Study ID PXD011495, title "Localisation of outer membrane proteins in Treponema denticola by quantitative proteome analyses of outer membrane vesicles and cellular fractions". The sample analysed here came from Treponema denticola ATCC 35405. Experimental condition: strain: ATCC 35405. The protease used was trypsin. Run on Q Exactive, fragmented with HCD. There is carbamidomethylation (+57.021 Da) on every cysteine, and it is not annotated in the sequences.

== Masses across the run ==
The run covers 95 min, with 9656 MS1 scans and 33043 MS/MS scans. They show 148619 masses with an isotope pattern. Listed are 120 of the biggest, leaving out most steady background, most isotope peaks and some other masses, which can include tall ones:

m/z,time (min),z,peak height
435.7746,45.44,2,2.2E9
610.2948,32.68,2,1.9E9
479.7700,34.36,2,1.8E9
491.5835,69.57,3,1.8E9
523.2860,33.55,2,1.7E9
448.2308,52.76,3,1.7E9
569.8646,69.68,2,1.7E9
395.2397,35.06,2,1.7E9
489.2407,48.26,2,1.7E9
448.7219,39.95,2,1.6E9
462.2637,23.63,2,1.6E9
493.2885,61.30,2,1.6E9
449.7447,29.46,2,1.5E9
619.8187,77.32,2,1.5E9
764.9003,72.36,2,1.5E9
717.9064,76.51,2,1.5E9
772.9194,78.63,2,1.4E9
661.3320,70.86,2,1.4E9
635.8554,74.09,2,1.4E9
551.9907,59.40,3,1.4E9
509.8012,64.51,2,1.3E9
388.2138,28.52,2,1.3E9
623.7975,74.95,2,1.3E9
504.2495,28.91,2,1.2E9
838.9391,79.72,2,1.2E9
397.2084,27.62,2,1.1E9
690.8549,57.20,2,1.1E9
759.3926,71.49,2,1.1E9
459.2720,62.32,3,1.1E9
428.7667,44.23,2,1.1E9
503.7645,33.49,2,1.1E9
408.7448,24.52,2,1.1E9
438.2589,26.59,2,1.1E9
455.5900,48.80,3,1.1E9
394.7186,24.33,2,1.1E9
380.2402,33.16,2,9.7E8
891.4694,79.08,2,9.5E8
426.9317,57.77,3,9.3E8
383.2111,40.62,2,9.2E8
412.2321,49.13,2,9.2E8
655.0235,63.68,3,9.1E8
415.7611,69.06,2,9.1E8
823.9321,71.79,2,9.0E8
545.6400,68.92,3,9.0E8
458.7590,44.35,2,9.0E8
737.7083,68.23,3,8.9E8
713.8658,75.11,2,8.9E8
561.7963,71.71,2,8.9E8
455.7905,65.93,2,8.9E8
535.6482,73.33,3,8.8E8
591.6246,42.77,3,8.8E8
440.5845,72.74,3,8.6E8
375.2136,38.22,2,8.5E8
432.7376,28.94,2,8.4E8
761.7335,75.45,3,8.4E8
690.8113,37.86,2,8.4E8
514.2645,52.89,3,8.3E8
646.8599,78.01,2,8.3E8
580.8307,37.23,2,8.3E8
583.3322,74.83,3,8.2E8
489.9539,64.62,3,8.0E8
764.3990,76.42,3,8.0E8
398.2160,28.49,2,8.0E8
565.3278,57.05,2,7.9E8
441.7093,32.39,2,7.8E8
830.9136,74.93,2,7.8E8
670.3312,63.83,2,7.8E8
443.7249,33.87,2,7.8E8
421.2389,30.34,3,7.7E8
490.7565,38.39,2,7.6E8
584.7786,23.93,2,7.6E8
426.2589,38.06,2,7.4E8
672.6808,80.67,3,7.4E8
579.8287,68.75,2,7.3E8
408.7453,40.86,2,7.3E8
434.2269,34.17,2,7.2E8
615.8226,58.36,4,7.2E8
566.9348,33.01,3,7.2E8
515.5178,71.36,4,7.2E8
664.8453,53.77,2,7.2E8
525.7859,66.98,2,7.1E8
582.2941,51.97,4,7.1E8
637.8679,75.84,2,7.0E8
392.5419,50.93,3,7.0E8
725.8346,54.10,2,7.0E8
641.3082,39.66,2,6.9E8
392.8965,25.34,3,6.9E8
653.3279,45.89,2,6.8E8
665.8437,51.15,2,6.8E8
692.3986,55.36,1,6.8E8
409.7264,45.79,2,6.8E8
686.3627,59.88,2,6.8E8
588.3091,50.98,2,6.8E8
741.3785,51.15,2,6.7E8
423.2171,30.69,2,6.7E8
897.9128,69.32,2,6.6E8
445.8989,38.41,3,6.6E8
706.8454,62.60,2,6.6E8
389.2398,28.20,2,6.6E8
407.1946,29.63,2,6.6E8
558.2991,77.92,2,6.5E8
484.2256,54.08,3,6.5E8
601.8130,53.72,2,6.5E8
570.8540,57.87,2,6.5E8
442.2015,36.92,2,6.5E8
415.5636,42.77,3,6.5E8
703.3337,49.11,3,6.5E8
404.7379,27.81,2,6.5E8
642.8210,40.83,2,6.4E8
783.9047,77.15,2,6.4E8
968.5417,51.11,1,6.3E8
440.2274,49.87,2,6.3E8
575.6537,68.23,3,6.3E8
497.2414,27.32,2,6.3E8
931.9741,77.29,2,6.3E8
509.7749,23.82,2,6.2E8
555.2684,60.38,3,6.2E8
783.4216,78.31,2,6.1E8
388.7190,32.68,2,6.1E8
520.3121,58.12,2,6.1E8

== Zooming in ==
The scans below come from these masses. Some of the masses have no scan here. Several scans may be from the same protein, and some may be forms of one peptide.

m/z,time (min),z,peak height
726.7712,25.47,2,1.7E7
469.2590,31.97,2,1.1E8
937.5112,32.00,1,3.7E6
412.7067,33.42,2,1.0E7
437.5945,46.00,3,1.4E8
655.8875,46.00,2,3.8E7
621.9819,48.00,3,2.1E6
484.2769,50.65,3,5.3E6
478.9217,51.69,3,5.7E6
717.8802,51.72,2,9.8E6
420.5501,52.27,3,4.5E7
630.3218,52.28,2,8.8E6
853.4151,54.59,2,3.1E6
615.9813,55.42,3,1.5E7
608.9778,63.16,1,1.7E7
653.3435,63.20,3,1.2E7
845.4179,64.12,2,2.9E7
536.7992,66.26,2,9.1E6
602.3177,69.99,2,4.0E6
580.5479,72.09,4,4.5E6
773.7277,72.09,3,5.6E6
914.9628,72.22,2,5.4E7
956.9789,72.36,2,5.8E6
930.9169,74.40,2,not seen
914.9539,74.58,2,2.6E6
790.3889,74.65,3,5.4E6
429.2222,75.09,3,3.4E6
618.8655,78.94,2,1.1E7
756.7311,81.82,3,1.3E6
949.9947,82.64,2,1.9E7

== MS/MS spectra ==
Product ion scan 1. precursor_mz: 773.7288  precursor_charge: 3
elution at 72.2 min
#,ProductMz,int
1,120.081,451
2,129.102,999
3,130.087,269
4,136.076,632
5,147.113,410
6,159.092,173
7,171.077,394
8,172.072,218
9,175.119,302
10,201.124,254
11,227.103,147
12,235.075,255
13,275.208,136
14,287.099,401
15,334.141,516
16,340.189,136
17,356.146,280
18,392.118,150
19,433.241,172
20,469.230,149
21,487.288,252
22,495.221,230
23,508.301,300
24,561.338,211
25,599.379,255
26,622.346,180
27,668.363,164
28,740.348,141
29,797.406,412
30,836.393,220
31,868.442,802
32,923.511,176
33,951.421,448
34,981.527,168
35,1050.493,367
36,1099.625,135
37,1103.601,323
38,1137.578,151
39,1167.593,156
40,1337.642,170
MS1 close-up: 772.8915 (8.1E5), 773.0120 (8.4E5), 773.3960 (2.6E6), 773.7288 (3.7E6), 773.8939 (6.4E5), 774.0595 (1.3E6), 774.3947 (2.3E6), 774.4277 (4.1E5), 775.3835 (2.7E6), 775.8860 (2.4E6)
Matches: {"KPEEIAEAISSLVDCDKNTAK isolated at M+1": "confident, 99%"}
Source protein: Mannosyltransferase, putative (TDE_1544, Q73MG4)
Matched peaks:
129.102	y(1)-H2O+
868.442	b(8)+
951.421	y(8)+
797.406	b(7)+
147.113	y(1)+
1050.493	y(9)+
356.146	int(PEE)
130.087	y(1)-NH3+
201.124	y(2)-NH3+
836.393	y(7)+
561.338	y(5)+
433.241	y(4)+
1337.642	y(12)+
981.527	b(9)+
668.363	b(6)+
1137.578	b(11)-H2O+
469.230	int(PEEI)

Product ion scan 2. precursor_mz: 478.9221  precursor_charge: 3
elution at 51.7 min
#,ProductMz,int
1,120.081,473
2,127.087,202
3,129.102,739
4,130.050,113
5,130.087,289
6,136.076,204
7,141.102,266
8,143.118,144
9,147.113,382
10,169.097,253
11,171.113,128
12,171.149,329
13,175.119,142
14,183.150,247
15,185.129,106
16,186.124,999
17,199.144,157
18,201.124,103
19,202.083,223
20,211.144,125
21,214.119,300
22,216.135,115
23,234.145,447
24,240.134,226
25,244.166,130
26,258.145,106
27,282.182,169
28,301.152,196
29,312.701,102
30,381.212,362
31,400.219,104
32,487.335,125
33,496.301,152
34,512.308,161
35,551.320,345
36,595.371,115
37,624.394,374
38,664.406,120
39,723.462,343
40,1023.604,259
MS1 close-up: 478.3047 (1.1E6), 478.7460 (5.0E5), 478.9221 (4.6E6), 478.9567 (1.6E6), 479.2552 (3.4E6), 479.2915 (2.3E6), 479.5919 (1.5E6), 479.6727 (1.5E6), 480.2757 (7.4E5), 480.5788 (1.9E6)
Matches: {"EKTGEEPLAVFSK": "confident, 99%"}
Source protein: Small ribosomal subunit protein uS7 (rpsG, Q73NV4)
Matched peaks:
129.102	y(1)-H2O+
120.081	immonium F
234.145	y(2)+
147.113	y(1)+
381.212	y(3)+
551.320	y(5)+
130.087	y(1)-NH3+
240.134	b(2)-H2O+
282.182	int(PLA)
664.406	y(6)+
216.135	y(2)-H2O+
258.145	b(2)+
Further peaks fit a co-eluting peptide: NVVVSNVVHALRK (3+, m/z 478.96): b(2)+ 214.119, y(4)+ 487.335, y(5)+ 624.394, y(6)+ 723.462, y(9)+ 1023.604

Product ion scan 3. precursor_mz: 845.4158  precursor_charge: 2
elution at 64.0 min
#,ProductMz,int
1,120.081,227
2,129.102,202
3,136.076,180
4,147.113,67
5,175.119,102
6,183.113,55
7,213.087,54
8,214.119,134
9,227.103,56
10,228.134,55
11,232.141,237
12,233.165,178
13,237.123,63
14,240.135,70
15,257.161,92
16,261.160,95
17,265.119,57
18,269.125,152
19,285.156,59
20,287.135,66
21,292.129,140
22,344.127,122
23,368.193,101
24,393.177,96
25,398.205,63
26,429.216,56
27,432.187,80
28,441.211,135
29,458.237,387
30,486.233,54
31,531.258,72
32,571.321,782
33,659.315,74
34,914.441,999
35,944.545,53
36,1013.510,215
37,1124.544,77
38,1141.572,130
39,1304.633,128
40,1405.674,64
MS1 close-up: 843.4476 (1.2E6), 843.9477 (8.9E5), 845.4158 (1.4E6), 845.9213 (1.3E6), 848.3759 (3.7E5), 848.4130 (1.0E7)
Matches: {"VGGATYQVPMDIPEGR": "confident, 99%"}
Source protein: Small ribosomal subunit protein uS7 (rpsG, Q73NV4)
Matched peaks:
914.441	y(8)+
571.321	y(5)+
458.237	y(4)+
232.141	y(2)+
1013.510	y(9)+
129.102	a(2)+
136.076	immonium Y
292.129	int(YQ)
441.211	y(4)-NH3+
214.119	b(3)+
1141.572	y(10)+
1304.633	y(11)+
344.127	int(PMD)
175.119	y(1)+
368.193	b(5)-H2O+
393.177	int(TYQ)
257.161	a(4)+
1124.544	y(10)-NH3+
659.315	b(7)-H2O+
531.258	b(6)-H2O+
287.135	int(GGAT)
1405.674	y(12)+
237.123	int(TY-CO)
285.156	b(4)+
265.119	int(TY)
227.103	int(PE)
228.134	int(QV)

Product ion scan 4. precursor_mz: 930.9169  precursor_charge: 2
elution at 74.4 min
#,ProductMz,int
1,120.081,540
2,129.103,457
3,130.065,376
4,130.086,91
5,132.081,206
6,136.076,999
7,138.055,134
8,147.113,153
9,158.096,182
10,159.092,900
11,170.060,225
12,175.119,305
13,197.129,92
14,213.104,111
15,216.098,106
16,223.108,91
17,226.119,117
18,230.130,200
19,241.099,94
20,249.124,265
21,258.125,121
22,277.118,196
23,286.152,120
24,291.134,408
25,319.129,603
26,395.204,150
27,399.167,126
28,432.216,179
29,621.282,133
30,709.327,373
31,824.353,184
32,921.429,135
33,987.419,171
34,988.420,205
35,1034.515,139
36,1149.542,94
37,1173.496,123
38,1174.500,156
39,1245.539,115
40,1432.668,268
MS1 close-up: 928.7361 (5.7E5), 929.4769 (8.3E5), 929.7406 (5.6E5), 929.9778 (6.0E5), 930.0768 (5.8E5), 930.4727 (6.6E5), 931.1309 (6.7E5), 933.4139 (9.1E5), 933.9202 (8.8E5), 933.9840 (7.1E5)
Matches: {"GPGGCPWDIAQTPMSMR": "fairly confident, 90%"}
Source protein: MazG family protein (TDE_2286, Q73KD2)
Matched peaks:
159.092	immonium W
175.119	y(1)+
1432.668	y(12)+
1034.515	y(9)+
921.429	y(8)+
621.282	y(5)+
399.167	int(PWD)
1149.542	y(10)+
Further peaks fit a co-eluting peptide: WAGTNDEDKLSYYAWYDANEYGR (3+, m/z 929.74): b(2)+ 258.125, y(3)+ 395.204, y(6)+ 709.327, y(7)+ 824.353, y(8)+ 987.419, y(9)+ 1173.496

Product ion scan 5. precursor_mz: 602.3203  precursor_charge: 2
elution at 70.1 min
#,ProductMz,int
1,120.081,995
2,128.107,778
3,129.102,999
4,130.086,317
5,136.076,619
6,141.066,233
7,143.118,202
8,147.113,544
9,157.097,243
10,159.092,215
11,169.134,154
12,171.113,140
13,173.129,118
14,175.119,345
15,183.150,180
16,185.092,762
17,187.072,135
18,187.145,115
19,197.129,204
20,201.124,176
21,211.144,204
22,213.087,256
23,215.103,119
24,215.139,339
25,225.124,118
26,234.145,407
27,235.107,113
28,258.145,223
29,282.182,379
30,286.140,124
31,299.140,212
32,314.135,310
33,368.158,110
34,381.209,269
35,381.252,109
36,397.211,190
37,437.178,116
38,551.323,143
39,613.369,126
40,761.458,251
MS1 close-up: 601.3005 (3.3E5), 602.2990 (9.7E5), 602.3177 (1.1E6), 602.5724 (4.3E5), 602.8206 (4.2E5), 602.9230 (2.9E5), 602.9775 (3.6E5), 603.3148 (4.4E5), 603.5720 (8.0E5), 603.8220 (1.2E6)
Relative to scan 2, this peptide measures about 231.12 Da lighter. Shared peaks include scan 2's y(1)+, y(2)+ and y(5)+.
Matches: {"[Delta:H(2)C(2)]-TGEEPLAVFSK": "leaning, 80%"}
Source protein: Small ribosomal subunit protein uS7 (rpsG, Q73NV4), if the peptide is right
Matched peaks:
129.102	y(1)-H2O+
120.081	immonium F
185.092	b(2)+
147.113	y(1)+
234.145	y(2)+
282.182	int(PLA)
130.086	y(1)-NH3+
314.135	b(3)+
761.458	y(7)+
157.097	a(2)+
551.323	y(5)+
286.140	a(3)+
381.252	int(PLAV)

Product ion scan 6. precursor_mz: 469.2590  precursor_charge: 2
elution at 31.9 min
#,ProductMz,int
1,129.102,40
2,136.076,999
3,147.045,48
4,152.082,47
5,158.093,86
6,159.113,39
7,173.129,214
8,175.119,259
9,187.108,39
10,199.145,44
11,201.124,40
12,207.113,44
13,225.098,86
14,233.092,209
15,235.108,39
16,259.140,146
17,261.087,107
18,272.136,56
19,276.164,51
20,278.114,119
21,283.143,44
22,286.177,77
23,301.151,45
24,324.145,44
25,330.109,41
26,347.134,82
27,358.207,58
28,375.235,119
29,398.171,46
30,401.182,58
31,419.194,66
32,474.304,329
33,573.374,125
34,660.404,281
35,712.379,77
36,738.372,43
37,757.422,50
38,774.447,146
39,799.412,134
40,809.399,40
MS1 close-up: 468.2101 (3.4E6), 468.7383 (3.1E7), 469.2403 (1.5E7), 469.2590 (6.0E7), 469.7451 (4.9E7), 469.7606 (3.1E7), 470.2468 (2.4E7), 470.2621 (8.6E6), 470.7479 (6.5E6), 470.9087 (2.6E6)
Matches: {"YNSVVVTR": "confident, 99%"}
Source protein: Small ribosomal subunit protein uS7 (rpsG, Q73NV4)
Matched peaks:
136.076	immonium Y
474.304	y(4)+
660.404	y(6)+
175.119	y(1)+
173.129	int(VT-CO)
774.447	y(7)+
259.140	y(2)-NH3+
573.374	y(5)+
278.114	b(2)+
375.235	y(3)+
261.087	b(2)-NH3+
158.093	y(1)-NH3+
347.134	b(3)-H2O+
286.177	int(SVV)
358.207	y(3)-NH3+
276.164	y(2)+
757.422	y(7)-NH3+
301.151	int(NSV)
199.145	int(VV)
201.124	int(VT)
187.108	int(SV)
159.113	int(SV-CO)

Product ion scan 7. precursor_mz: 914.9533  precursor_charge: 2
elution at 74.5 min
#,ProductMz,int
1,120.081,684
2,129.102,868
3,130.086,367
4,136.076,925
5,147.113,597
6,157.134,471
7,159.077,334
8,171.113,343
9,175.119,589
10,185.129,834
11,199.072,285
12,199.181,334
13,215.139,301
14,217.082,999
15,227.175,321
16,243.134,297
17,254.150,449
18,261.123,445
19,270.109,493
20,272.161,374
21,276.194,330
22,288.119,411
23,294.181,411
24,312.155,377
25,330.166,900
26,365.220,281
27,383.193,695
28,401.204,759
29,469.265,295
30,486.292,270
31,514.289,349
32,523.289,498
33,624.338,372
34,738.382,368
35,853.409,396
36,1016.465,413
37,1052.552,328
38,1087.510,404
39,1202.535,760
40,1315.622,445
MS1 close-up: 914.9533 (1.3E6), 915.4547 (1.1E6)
Matches: {"LASELIDAYN[Deamidated]NTGTAFK": "fairly confident, 90%", "LASELIDAYNN[Deamidated]TGTAFK": "doubtful, 10%"}
The doubt is over which residue is modified.
Source protein: Small ribosomal subunit protein uS7 (rpsG, Q73NV4)
Matched peaks for the first candidate:
217.082	int(SE)
136.076	immonium Y
330.166	int(SEL)
129.102	y(1)-H2O+
185.129	b(2)+
1202.535	y(11)+
401.204	b(4)+
383.193	b(4)-H2O+
120.081	immonium F
147.113	y(1)+
523.289	y(5)+
270.109	int(ASE-H2O)
157.134	a(2)+
254.150	b(3)-H2O+
1315.622	y(12)+
1016.465	y(9)+
294.181	y(2)+
288.119	int(ASE)
1087.510	y(10)+
853.409	y(8)+
312.155	int(SEL-H2O)
272.161	b(3)+
624.338	y(6)+
738.382	y(7)+
130.086	y(1)-NH3+
514.289	b(5)+
159.077	int(AS)
199.181	int(LI-CO)
227.175	int(LI)
215.139	int(EL-CO)
243.134	int(EL)
199.072	int(SE-H2O)
365.220	y(3)+
486.292	a(5)+

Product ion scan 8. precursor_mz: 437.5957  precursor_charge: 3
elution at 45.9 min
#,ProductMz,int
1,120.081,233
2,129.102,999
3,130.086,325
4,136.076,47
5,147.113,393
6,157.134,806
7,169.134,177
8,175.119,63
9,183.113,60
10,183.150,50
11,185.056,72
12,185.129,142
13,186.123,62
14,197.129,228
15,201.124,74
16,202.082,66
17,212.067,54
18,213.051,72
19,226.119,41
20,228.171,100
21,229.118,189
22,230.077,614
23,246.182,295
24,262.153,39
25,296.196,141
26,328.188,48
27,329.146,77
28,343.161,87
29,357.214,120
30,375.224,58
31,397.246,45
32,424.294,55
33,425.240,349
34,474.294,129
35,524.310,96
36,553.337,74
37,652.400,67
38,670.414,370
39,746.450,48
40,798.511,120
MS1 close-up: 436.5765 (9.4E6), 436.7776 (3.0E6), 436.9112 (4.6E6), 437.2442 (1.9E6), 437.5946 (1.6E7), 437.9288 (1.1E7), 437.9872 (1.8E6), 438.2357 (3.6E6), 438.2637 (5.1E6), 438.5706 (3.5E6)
Matches: {"ALDNVKPVVEVK": "confident, 99%"}
Source protein: Small ribosomal subunit protein uS7 (rpsG, Q73NV4)
Matched peaks:
129.102	y(1)-H2O+
157.134	a(2)+
147.113	y(1)+
670.414	y(6)+
425.240	int(PVVE)
130.086	y(1)-NH3+
246.182	y(2)+
185.129	b(2)+
296.196	int(PVV)
474.294	y(4)+
357.214	y(3)-H2O+
798.511	y(7)+
228.171	y(2)-H2O+
524.310	int(PVVEV)
343.161	int(LDN)
329.146	int(DNV)
652.400	y(6)-H2O+
375.224	y(3)+
424.294	int(VKPV)
328.188	int(VVE)

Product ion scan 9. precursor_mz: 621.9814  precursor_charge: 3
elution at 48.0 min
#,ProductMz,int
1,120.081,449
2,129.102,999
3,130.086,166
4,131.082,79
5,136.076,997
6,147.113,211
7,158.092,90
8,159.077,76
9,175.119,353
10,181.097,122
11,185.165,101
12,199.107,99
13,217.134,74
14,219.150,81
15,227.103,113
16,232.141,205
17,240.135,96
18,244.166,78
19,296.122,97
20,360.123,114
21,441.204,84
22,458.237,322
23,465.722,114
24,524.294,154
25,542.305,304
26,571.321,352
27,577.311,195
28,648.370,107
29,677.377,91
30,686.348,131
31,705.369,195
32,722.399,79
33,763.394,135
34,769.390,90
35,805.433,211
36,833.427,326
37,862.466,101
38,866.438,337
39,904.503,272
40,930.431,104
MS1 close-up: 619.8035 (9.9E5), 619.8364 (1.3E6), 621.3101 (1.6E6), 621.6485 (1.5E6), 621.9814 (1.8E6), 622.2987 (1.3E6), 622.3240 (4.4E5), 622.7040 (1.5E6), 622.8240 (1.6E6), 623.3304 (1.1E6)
Matches: {"RVGGATYQVPM[Oxidation]DIPEGR isolated at M+2": "confident, 98%"}
Source protein: Small ribosomal subunit protein uS7 (rpsG, Q73NV4)
Matched peaks:
136.076	immonium Y
120.081	b(2)-NH3++
175.119	y(1)+
571.321	y(5)+
866.438	y(8)-CH4SO+
833.427	b(8)+
458.237	y(4)+
542.305	b(6)+
805.433	a(8)+
232.141	y(2)+
705.369	b(7)+
524.294	b(6)-H2O+
686.348	y(6)+
181.097	y(3)++
360.123	int(PM[Oxidation]D)
465.722	y(8)++
227.103	int(PE)
930.431	y(8)+
199.107	int(PE-CO)
677.377	a(7)+
769.390	y(7)-CH4SO+
158.092	y(1)-NH3+

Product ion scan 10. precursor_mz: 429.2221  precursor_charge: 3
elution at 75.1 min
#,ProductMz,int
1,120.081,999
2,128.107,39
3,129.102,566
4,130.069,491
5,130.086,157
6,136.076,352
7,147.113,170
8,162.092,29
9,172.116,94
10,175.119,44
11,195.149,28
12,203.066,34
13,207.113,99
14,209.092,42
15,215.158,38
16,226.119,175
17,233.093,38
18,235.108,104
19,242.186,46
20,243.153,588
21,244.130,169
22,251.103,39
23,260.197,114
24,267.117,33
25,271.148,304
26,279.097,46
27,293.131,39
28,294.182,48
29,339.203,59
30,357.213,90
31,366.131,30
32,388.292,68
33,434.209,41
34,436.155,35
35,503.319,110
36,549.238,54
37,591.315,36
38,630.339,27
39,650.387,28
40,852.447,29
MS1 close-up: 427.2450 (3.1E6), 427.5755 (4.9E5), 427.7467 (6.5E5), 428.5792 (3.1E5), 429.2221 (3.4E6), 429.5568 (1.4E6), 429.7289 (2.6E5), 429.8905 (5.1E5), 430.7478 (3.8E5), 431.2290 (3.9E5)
Matches: {"[Delta:H(2)C(2)]-IMYDSFDKIK": "fairly confident, 90%"}
Source protein: Small ribosomal subunit protein uS7 (rpsG, Q73NV4)
Matched peaks:
120.081	immonium F
243.153	a(2)+
129.102	y(1)-H2O+
136.076	immonium Y
271.148	b(2)+
147.113	y(1)+
244.130	int(DK)
130.086	y(1)-NH3+
260.197	y(2)+
503.319	y(4)+
235.108	int(SF)
207.113	int(SF-CO)
357.213	int(DKI)
388.292	y(3)+
549.238	b(4)+
279.097	int(YD)
242.186	y(2)-H2O+
434.209	b(3)+
251.103	int(YD-CO)
203.066	int(DS)
366.131	int(YDS)
852.447	y(7)+
650.387	y(5)+

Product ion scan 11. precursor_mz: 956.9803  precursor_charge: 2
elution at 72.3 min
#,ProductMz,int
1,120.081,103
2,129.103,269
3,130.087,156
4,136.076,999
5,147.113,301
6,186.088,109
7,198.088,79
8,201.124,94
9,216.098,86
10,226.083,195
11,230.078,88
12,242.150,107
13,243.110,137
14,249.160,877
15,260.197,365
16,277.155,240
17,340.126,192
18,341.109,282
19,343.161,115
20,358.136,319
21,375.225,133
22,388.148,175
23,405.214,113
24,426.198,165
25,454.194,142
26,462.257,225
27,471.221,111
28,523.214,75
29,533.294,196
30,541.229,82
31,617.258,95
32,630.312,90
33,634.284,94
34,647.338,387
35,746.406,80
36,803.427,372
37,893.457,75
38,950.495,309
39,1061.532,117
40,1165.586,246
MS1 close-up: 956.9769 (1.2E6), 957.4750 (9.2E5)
Matches: {"YIQNDLSQFGVNASDIK isolated at M+1": "confident, 99%"}
Source protein: Mannosyltransferase, putative (TDE_1544, Q73MG4)
Matched peaks:
136.076	immonium Y
249.160	a(2)+
647.338	y(6)+
803.427	y(8)+
260.197	y(2)+
358.136	int(QND)
950.495	y(9)+
147.113	y(1)+
129.103	y(1)-H2O+
1165.586	y(11)+
277.155	b(2)+
462.257	y(4)+
533.294	y(5)+
388.148	int(NASD)
130.087	y(1)-NH3+
243.110	int(QN)
375.225	y(3)+
1061.532	y(10)-NH3+
343.161	int(NDL)
405.214	b(3)+
471.221	int(IQND)
186.088	int(NA)
242.150	int(IQ)
120.081	immonium F
617.258	b(5)-NH3+
201.124	int(LS)
634.284	b(5)+
630.312	y(6)-NH3+
230.078	int(ND)
216.098	int(SQ)
746.406	y(7)+
198.088	int(SQ-H2O)

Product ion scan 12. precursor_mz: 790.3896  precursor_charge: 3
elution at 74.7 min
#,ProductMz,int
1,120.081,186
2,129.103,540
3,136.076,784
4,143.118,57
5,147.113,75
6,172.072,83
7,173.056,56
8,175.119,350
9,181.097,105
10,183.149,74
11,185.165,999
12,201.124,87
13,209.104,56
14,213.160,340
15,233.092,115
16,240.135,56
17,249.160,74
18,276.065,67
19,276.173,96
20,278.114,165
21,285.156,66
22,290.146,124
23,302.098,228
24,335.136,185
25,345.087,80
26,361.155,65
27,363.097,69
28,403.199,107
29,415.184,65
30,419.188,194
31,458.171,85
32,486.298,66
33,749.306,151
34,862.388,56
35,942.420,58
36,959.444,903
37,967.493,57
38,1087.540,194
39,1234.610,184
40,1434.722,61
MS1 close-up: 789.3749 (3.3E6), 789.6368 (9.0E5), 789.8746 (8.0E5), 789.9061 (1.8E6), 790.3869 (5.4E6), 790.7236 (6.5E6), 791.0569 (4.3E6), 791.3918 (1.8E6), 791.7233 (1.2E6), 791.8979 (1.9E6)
Matches: {"VIYNGIDCSLFKPITNDEDR": "confident, 99%"}
Source protein: Mannosyltransferase, putative (TDE_1544, Q73MG4)
Matched peaks:
185.165	a(2)+
959.444	y(8)+
136.076	immonium Y
175.119	y(1)+
213.160	b(2)+
419.188	y(3)+
1087.540	y(9)+
120.081	immonium F
335.136	int(YNG)
1234.610	y(10)+
278.114	int(YN)
749.306	y(6)+
290.146	y(2)+
276.173	int(FK)
201.124	int(SL)
172.072	int(NG)
345.087	int(DCS-H2O)
363.097	int(DCS)
276.065	int(DC)
285.156	int(NGI)
361.155	int(CSL)
1434.722	y(12)+
942.420	y(8)-NH3+
862.388	y(7)+

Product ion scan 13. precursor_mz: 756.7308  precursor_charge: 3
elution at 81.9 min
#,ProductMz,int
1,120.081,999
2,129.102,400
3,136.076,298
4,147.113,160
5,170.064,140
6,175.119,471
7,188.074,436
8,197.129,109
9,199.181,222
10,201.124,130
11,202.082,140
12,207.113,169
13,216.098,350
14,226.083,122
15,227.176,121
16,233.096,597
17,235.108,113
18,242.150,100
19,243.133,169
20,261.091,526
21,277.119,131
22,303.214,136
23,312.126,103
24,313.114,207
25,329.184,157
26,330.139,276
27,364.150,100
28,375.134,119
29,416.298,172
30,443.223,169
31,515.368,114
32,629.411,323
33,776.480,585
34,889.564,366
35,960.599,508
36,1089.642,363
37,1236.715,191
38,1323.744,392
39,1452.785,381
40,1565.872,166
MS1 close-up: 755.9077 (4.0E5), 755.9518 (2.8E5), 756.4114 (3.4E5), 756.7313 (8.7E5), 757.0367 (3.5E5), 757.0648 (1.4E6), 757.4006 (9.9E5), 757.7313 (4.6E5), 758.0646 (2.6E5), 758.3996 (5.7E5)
Matches: {"MENSQLIESFEALFNVIKR": "confident, 99%"}
Source protein: MazG family protein (TDE_2286, Q73KD2)
Matched peaks:
120.081	immonium F
233.096	a(2)+
776.480	y(6)+
261.091	b(2)+
960.599	y(8)+
175.119	y(1)+
1323.744	y(11)+
1452.785	y(12)+
889.564	y(7)+
1089.642	y(9)+
216.098	int(SQ)
629.411	y(5)+
330.139	int(NSQ)
199.181	int(LI-CO)
1236.715	y(10)+
416.298	y(3)+
443.223	int(NSQL)
207.113	int(SF-CO)
243.133	int(IE)
1565.872	y(13)+
329.184	int(SQL)
202.082	int(NS)
303.214	y(2)+
277.119	int(FE)
227.176	int(LI)
375.134	b(3)+
515.368	y(4)+
235.108	int(SF)
364.150	int(ESF)
242.150	int(QL)

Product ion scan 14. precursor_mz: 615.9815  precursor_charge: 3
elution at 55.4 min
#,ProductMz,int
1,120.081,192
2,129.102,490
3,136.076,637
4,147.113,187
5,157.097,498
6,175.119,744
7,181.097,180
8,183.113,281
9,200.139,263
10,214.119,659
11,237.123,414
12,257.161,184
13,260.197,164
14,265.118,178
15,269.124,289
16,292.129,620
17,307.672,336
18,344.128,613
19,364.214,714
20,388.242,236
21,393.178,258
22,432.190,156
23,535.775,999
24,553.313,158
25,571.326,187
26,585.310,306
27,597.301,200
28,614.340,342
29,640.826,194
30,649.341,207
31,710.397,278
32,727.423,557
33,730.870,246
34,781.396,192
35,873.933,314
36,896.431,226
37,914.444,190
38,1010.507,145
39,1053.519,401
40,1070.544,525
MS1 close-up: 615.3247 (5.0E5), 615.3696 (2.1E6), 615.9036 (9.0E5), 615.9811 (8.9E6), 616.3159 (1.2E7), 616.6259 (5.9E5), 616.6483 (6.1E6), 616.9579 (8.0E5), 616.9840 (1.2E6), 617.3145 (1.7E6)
Compared with scan 3, this peptide measures about 156.11 Da heavier. Shared peaks include that scan's b(3)+ and y(1)+. Shifted by that mass: scan 3's y(2)+ to 388.242 (y(3)+ here), y(4)+ to 614.340 (y(5)+ here), y(5)+ to 727.423 (y(6)+ here), y(8)+ to 1070.544 (y(9)+ here).
Matches: {"VGGATYQVPMDIPEGRR": "confident, 99%"}
Source protein: Small ribosomal subunit protein uS7 (rpsG, Q73NV4)
Matched peaks:
535.775	y(9)++
175.119	y(1)+
364.214	y(6)++
214.119	b(3)+
136.076	immonium Y
292.129	int(YQ)
344.128	int(PMD)
727.423	y(6)+
1070.544	y(9)+
157.097	b(2)+
129.102	a(2)+
237.123	int(TY-CO)
1053.519	y(9)-NH3+
614.340	y(5)+
307.672	y(5)++
873.933	y(16)++
585.310	y(10)++
710.397	y(6)-NH3+
393.178	int(TYQ)
730.870	y(12)++
388.242	y(3)+
649.341	y(11)++
640.826	y(11)-NH3++
781.396	y(13)++
265.118	int(TY)

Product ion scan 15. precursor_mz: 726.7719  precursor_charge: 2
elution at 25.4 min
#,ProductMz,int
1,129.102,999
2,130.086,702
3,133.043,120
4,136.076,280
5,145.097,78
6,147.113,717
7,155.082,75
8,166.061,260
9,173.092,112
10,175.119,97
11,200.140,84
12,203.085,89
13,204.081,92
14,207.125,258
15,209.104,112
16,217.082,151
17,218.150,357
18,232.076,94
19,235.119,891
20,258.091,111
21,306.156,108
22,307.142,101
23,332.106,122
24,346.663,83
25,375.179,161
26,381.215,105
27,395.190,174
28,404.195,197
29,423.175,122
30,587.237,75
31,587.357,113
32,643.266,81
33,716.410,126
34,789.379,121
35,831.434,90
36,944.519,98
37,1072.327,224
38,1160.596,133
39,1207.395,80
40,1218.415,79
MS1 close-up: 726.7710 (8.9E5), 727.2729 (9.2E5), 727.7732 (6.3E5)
Matches: unknown

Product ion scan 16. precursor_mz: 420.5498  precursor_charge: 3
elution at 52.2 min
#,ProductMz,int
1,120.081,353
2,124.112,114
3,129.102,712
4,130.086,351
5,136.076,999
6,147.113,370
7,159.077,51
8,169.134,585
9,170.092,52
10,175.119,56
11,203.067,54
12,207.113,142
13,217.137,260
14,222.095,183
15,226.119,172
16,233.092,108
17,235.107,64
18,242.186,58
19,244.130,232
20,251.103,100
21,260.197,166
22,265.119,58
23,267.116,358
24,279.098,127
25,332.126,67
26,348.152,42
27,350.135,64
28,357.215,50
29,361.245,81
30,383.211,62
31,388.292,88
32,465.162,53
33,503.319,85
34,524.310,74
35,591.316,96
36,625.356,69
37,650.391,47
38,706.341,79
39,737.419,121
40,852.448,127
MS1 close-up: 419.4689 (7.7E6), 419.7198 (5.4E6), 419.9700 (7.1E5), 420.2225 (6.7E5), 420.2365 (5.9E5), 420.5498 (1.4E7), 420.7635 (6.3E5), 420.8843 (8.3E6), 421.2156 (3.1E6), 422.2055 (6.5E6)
Relative to scan 10, this peptide measures about 26.02 Da lighter. The peaks in common include scan 10's y(1)+, y(2)+, y(3)+, y(4)+, y(5)+ and y(7)+.
Matches: {"IMYDSFDKIK": "confident, 99%"}
Source protein: Small ribosomal subunit protein uS7 (rpsG, Q73NV4)
Matched peaks:
136.076	immonium Y
129.102	y(1)-H2O+
147.113	y(1)+
120.081	immonium F
130.086	y(1)-NH3+
217.137	a(2)+
244.130	int(DK)
260.197	y(2)+
207.113	int(SF-CO)
279.098	int(YD)
852.448	y(7)+
737.419	y(6)+
251.103	int(YD-CO)
388.292	y(3)+
503.319	y(4)+
332.126	int(DSF-H2O)
350.135	int(DSF)
235.107	int(SF)
242.186	y(2)-H2O+
203.067	int(DS)
465.162	int(DSFD)
357.215	int(DKI)
650.391	y(5)+

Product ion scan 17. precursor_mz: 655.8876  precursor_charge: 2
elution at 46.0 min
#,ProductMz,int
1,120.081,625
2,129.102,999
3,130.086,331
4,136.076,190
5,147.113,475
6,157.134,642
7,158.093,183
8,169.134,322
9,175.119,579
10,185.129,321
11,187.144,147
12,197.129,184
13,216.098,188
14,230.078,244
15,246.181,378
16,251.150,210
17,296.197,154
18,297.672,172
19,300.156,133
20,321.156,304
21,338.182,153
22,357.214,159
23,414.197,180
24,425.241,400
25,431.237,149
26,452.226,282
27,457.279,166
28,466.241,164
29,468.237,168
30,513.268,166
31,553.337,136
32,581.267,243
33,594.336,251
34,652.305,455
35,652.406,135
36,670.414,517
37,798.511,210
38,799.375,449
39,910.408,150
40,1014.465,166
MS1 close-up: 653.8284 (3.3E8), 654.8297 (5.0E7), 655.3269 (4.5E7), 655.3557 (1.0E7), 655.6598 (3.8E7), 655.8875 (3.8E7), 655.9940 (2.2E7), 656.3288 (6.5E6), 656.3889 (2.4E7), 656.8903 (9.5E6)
Same neutral mass as scan 8, at another charge and at about the same time. The peaks in common include scan 8's b(2)+, y(1)+, y(2)+, y(6)+ and y(7)+.
Matches: {"ALDNVKPVVEVK": "confident, 99%"}
Source protein: Small ribosomal subunit protein uS7 (rpsG, Q73NV4)
Matched peaks:
129.102	y(1)-H2O+
157.134	a(2)+
670.414	y(6)+
147.113	y(1)+
425.241	int(PVVE)
246.181	y(2)+
130.086	y(1)-NH3+
185.129	b(2)+
798.511	y(7)+
414.197	b(4)+
513.268	b(5)+
357.214	y(3)-H2O+
296.197	int(PVV)
652.406	y(6)-H2O+
300.156	b(3)+

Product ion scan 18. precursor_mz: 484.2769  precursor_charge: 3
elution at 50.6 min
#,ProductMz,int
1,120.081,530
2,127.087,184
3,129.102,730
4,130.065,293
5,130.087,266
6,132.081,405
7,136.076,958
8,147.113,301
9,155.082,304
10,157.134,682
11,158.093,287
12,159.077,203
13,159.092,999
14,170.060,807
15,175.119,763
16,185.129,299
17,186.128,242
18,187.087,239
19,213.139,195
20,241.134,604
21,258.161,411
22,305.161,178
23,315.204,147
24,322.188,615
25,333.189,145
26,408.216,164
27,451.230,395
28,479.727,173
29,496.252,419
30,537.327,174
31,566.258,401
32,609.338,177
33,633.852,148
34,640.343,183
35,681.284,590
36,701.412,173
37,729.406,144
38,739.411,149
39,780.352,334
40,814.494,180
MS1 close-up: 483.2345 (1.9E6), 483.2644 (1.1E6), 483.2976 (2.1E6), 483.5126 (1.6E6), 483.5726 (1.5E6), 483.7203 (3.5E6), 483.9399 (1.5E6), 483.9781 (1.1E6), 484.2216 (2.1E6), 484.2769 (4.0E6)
Matches: {"AIQRPYIIYASR": "confident, 99%"}
Source protein: Mannosyltransferase, putative (TDE_1544, Q73MG4)
Matched peaks:
136.076	immonium Y
175.119	y(1)+
157.134	a(2)+
496.252	y(4)+
185.129	b(2)+
158.093	y(1)-NH3+
609.338	y(5)+
701.412	a(6)+
633.852	y(10)++
333.189	y(3)+
729.406	b(6)+

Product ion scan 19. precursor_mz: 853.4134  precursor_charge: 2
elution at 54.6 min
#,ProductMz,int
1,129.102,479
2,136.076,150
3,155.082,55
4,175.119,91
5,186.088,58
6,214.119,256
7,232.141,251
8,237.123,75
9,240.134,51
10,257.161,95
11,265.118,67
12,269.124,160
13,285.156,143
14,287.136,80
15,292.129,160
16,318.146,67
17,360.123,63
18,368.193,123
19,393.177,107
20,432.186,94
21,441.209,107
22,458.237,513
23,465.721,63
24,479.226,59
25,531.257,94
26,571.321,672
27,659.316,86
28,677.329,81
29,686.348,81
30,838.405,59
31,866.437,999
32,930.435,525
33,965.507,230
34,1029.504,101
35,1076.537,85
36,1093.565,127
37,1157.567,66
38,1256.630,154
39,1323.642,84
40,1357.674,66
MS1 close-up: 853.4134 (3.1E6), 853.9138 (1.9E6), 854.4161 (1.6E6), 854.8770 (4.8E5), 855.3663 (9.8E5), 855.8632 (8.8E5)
Relative to scan 3, this peptide measures about 16.00 Da heavier. The peaks in common include scan 3's b(3)+, b(4)+, y(1)+, y(2)+, y(4)+ and y(5)+. Moved by the same mass: scan 3's y(8)+ to 930.435, y(9)+ to 1029.504, y(10)+ to 1157.567.
Matches: {"VGGATYQVPM[Oxidation]DIPEGR": "confident, 99%"}
Source protein: Small ribosomal subunit protein uS7 (rpsG, Q73NV4)
Matched peaks:
866.437	y(8)-CH4SO+
571.321	y(5)+
930.435	y(8)+
458.237	y(4)+
129.102	a(2)+
214.119	b(3)+
232.141	y(2)+
965.507	y(9)-CH4SO+
292.129	int(YQ)
1256.630	y(11)-CH4SO+
136.076	immonium Y
285.156	b(4)+
1093.565	y(10)-CH4SO+
368.193	b(5)-H2O+
393.177	int(TYQ)
441.209	y(4)-NH3+
1029.504	y(9)+
257.161	a(4)+
531.257	b(6)-H2O+
175.119	y(1)+
659.316	b(7)-H2O+
677.329	b(7)+
686.348	y(6)+
287.136	int(GGAT)
237.123	int(TY-CO)
265.118	int(TY)
1157.567	y(10)+
1357.674	y(12)-CH4SO+
465.721	y(8)++
360.123	int(PM[Oxidation]D)
186.088	int(GGA)

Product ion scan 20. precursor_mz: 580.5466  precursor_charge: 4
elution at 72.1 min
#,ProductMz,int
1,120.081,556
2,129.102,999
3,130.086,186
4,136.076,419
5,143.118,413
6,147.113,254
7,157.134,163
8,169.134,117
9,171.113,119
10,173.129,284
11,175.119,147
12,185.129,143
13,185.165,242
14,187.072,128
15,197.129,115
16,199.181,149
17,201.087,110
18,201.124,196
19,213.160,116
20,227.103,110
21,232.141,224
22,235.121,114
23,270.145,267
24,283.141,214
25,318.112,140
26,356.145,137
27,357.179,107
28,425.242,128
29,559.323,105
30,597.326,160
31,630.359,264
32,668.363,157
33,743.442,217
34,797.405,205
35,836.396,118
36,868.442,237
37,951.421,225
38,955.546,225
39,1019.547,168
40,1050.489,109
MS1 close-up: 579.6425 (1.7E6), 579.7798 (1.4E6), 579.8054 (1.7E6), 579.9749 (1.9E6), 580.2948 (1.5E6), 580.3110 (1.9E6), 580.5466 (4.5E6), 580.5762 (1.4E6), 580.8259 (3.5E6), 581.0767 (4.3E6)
Matches: {"KPEEIAEAISSLVDCDKNTAK isolated at M+1": "fairly confident, 90%"}
Source protein: Mannosyltransferase, putative (TDE_1544, Q73MG4)
Matched peaks:
129.102	y(1)-H2O+
147.113	y(1)+
868.442	b(8)+
951.421	y(8)+
797.405	b(7)+
201.124	y(2)-NH3+
130.086	y(1)-NH3+
597.326	b(5)+
668.363	b(6)+
356.145	int(PEE)
836.396	y(7)+
1050.489	y(9)+

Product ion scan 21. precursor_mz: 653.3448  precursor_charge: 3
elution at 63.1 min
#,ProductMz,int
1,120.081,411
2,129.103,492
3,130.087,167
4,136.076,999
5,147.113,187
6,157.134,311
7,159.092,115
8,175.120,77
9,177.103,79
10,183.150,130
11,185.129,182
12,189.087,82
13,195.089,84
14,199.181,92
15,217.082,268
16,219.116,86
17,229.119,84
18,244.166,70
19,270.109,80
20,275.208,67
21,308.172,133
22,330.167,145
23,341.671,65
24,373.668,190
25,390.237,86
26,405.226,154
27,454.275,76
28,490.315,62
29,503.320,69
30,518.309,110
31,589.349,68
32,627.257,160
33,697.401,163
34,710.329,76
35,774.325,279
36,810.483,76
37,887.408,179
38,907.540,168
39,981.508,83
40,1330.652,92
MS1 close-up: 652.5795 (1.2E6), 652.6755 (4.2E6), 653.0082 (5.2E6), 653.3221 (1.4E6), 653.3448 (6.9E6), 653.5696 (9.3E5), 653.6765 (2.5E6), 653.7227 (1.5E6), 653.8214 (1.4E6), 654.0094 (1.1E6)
Matches: {"M[Oxidation]VEHNFLYPLGHIATAK isolated at M+1": "fairly confident, 90%"}
Source protein: AMP-binding protein (TDE_0040, Q73RP5)
Matched peaks:
136.076	immonium Y
129.103	y(1)-H2O+
120.081	immonium F
157.134	int(IA-CO)
774.325	b(6)+
147.113	y(1)+
185.129	int(IA)
887.408	b(7)+
907.540	y(9)+
130.087	y(1)-NH3+
697.401	y(7)+
627.257	b(5)+
405.226	int(PLGH)
308.172	int(LGH)
518.309	int(PLGHI)
219.116	a(2)+
390.237	y(4)+
195.089	int(GH)
229.119	int(VE)
810.483	y(8)+
454.275	y(9)++
710.329	b(6)-CH4SO+
503.320	y(5)+
589.349	int(PLGHIA)

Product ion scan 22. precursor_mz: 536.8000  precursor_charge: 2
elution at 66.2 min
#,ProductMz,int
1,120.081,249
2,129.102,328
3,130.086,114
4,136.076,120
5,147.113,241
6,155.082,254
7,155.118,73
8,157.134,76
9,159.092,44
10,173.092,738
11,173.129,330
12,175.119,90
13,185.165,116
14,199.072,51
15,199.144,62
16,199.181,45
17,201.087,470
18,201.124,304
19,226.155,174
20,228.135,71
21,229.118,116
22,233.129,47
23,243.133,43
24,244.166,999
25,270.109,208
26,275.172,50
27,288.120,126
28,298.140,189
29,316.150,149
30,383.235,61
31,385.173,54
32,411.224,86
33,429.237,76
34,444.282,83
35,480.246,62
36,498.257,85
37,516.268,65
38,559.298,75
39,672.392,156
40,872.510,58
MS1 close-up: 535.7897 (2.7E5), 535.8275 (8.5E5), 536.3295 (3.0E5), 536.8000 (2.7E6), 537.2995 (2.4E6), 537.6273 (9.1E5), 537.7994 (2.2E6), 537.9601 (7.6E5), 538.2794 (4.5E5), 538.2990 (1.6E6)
Matches: {"AESILDSIPK": "confident, 99%"}
Source protein: MazG family protein (TDE_2286, Q73KD2)
Matched peaks:
244.166	y(2)+
173.092	a(2)+
201.087	b(2)+
173.129	int(SI-CO)
129.102	y(1)-H2O+
201.124	int(SI)
147.113	y(1)+
270.109	b(3)-H2O+
298.140	int(LDS-H2O)
226.155	y(2)-H2O+
672.392	y(6)+
316.150	int(LDS)
288.120	b(3)+
229.118	int(LD)
130.086	y(1)-NH3+
444.282	y(4)+
429.237	int(SILD)
872.510	y(8)+

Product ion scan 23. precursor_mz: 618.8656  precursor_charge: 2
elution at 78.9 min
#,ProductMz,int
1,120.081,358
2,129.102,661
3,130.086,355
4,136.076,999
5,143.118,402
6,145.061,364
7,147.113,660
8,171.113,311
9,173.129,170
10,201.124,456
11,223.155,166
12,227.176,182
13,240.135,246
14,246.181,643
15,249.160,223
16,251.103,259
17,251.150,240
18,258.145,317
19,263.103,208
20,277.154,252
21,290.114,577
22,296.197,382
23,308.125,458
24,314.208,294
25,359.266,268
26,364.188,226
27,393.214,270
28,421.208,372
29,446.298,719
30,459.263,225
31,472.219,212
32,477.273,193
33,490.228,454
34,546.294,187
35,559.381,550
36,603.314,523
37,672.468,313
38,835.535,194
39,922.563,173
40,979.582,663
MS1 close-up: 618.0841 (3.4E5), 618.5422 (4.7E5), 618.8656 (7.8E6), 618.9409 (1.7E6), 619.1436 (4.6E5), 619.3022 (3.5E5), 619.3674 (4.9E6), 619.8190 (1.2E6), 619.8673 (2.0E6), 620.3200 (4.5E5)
Matches: {"SGIGSYILSIVK": "confident, 99%"}
Source protein: Mannosyltransferase, putative (TDE_1544, Q73MG4)
Matched peaks:
136.076	immonium Y
446.298	y(4)+
979.582	y(9)+
129.102	y(1)-H2O+
147.113	y(1)+
246.181	y(2)+
290.114	int(GSY-H2O)
559.381	y(5)+
308.125	int(GSY)
201.124	int(LS)
143.118	int(GI-CO)
296.197	int(ILS-H2O)
421.208	int(IGSY)
145.061	b(2)+
130.086	y(1)-NH3+
258.145	b(3)+
672.468	y(6)+
171.113	int(GI)
314.208	int(ILS)
359.266	y(3)+
251.103	int(SY)
277.154	int(YI)
240.135	b(3)-H2O+
364.188	int(SYI)
249.160	int(YI-CO)
835.535	y(7)+
477.273	int(SYIL)
227.176	int(IL)
922.563	y(8)+
173.129	int(LS-CO)

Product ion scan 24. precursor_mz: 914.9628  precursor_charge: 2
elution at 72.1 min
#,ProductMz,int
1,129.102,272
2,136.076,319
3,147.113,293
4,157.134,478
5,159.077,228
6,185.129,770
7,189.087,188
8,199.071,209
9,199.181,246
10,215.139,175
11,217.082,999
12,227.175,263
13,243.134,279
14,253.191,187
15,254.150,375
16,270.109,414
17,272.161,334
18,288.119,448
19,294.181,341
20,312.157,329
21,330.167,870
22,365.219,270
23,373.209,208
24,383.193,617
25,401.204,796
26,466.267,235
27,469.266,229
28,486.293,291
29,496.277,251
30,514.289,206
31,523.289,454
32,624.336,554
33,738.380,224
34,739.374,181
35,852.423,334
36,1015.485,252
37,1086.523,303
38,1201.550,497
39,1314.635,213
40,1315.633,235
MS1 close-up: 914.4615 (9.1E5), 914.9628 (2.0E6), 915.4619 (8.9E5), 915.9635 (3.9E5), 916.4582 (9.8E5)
Matches: {"LASELIDAYNNTGTAFK isolated at M+1": "confident, 99%"}
Source protein: Small ribosomal subunit protein uS7 (rpsG, Q73NV4)
Matched peaks:
217.082	int(SE)
330.167	int(SEL)
401.204	b(4)+
185.129	b(2)+
383.193	b(4)-H2O+
624.336	y(6)+
1201.550	y(11)+
157.134	a(2)+
523.289	y(5)+
288.119	int(ASE)
270.109	int(ASE-H2O)
254.150	b(3)-H2O+
294.181	y(2)+
272.161	b(3)+
852.423	y(8)+
312.157	int(SEL-H2O)
136.076	immonium Y
1086.523	y(10)+
147.113	y(1)+
486.293	a(5)+
243.134	int(EL)
129.102	y(1)-H2O+
365.219	y(3)+
227.175	int(LI)
1015.485	y(9)+
496.277	b(5)-H2O+
199.181	int(LI-CO)
466.267	y(4)+
1315.633	y(12)+ M+1
159.077	int(AS)
738.380	y(7)+
1314.635	y(12)+
199.071	int(SE-H2O)
373.209	a(4)+
514.289	b(5)+
189.087	int(SE-CO)
215.139	int(EL-CO)

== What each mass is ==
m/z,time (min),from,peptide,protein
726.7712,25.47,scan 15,unassigned,-
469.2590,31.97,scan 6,YNSVVVTR,rpsG
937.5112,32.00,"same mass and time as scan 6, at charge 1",YNSVVVTR,rpsG
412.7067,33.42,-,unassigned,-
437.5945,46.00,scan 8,ALDNVKPVVEVK,rpsG
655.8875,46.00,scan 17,ALDNVKPVVEVK,rpsG
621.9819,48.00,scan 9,RVGGATYQVPM[Oxidation]DIPEGR isolated at M+2,rpsG
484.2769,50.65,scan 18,AIQRPYIIYASR,"Mannosyltransferase, putative (Q73MG4)"
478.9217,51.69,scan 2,EKTGEEPLAVFSK,rpsG
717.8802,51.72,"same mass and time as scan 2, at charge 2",EKTGEEPLAVFSK,rpsG
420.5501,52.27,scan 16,IMYDSFDKIK,rpsG
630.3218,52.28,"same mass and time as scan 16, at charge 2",IMYDSFDKIK,rpsG
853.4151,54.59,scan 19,VGGATYQVPM[Oxidation]DIPEGR,rpsG
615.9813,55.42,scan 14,VGGATYQVPMDIPEGRR,rpsG
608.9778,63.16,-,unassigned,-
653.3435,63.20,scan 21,M[Oxidation]VEHNFLYPLGHIATAK isolated at M+1,AMP-binding protein (Q73RP5)
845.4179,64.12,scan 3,VGGATYQVPMDIPEGR,rpsG
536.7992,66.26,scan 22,AESILDSIPK,MazG family protein (Q73KD2)
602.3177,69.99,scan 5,[Delta:H(2)C(2)]-TGEEPLAVFSK (uncertain),"rpsG, if the peptide is right"
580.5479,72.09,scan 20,KPEEIAEAISSLVDCDKNTAK isolated at M+1,"Mannosyltransferase, putative (Q73MG4)"
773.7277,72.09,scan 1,KPEEIAEAISSLVDCDKNTAK isolated at M+1,"Mannosyltransferase, putative (Q73MG4)"
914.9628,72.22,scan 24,LASELIDAYNNTGTAFK isolated at M+1,rpsG
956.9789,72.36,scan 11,YIQNDLSQFGVNASDIK isolated at M+1,"Mannosyltransferase, putative (Q73MG4)"
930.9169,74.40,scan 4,GPGGCPWDIAQTPMSMR,MazG family protein (Q73KD2)
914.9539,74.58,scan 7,LASELIDAYN[Deamidated]NTGTAFK (site uncertain),rpsG
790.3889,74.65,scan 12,VIYNGIDCSLFKPITNDEDR,"Mannosyltransferase, putative (Q73MG4)"
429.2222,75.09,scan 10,[Delta:H(2)C(2)]-IMYDSFDKIK,rpsG
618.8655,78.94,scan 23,SGIGSYILSIVK,"Mannosyltransferase, putative (Q73MG4)"
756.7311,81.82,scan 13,MENSQLIESFEALFNVIKR,MazG family protein (Q73KD2)
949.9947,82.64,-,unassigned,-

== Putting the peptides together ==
- Scans 1, 11, 12, 18, 20 and 23: 5 peptides of Mannosyltransferase, putative (TDE_1544, Q73MG4). These scans cover residues 15-26, 141-177, 184-195 and 316-336 of its 370 residues.
- Scans 2, 3, 6, 7, 8, 9, 10, 14, 16, 17, 19 and 24: 8 peptides of Small ribosomal subunit protein uS7 (rpsG, Q73NV4). These scans cover residues 18-25, 42-76, 79-96 and 120-136 of its 156 residues. Scan 5 may belong here too.
- Scans 4, 13 and 22: 3 peptides of MazG family protein (TDE_2286, Q73KD2). These scans cover residues 1-19, 22-38 and 147-156 of its 281 residues.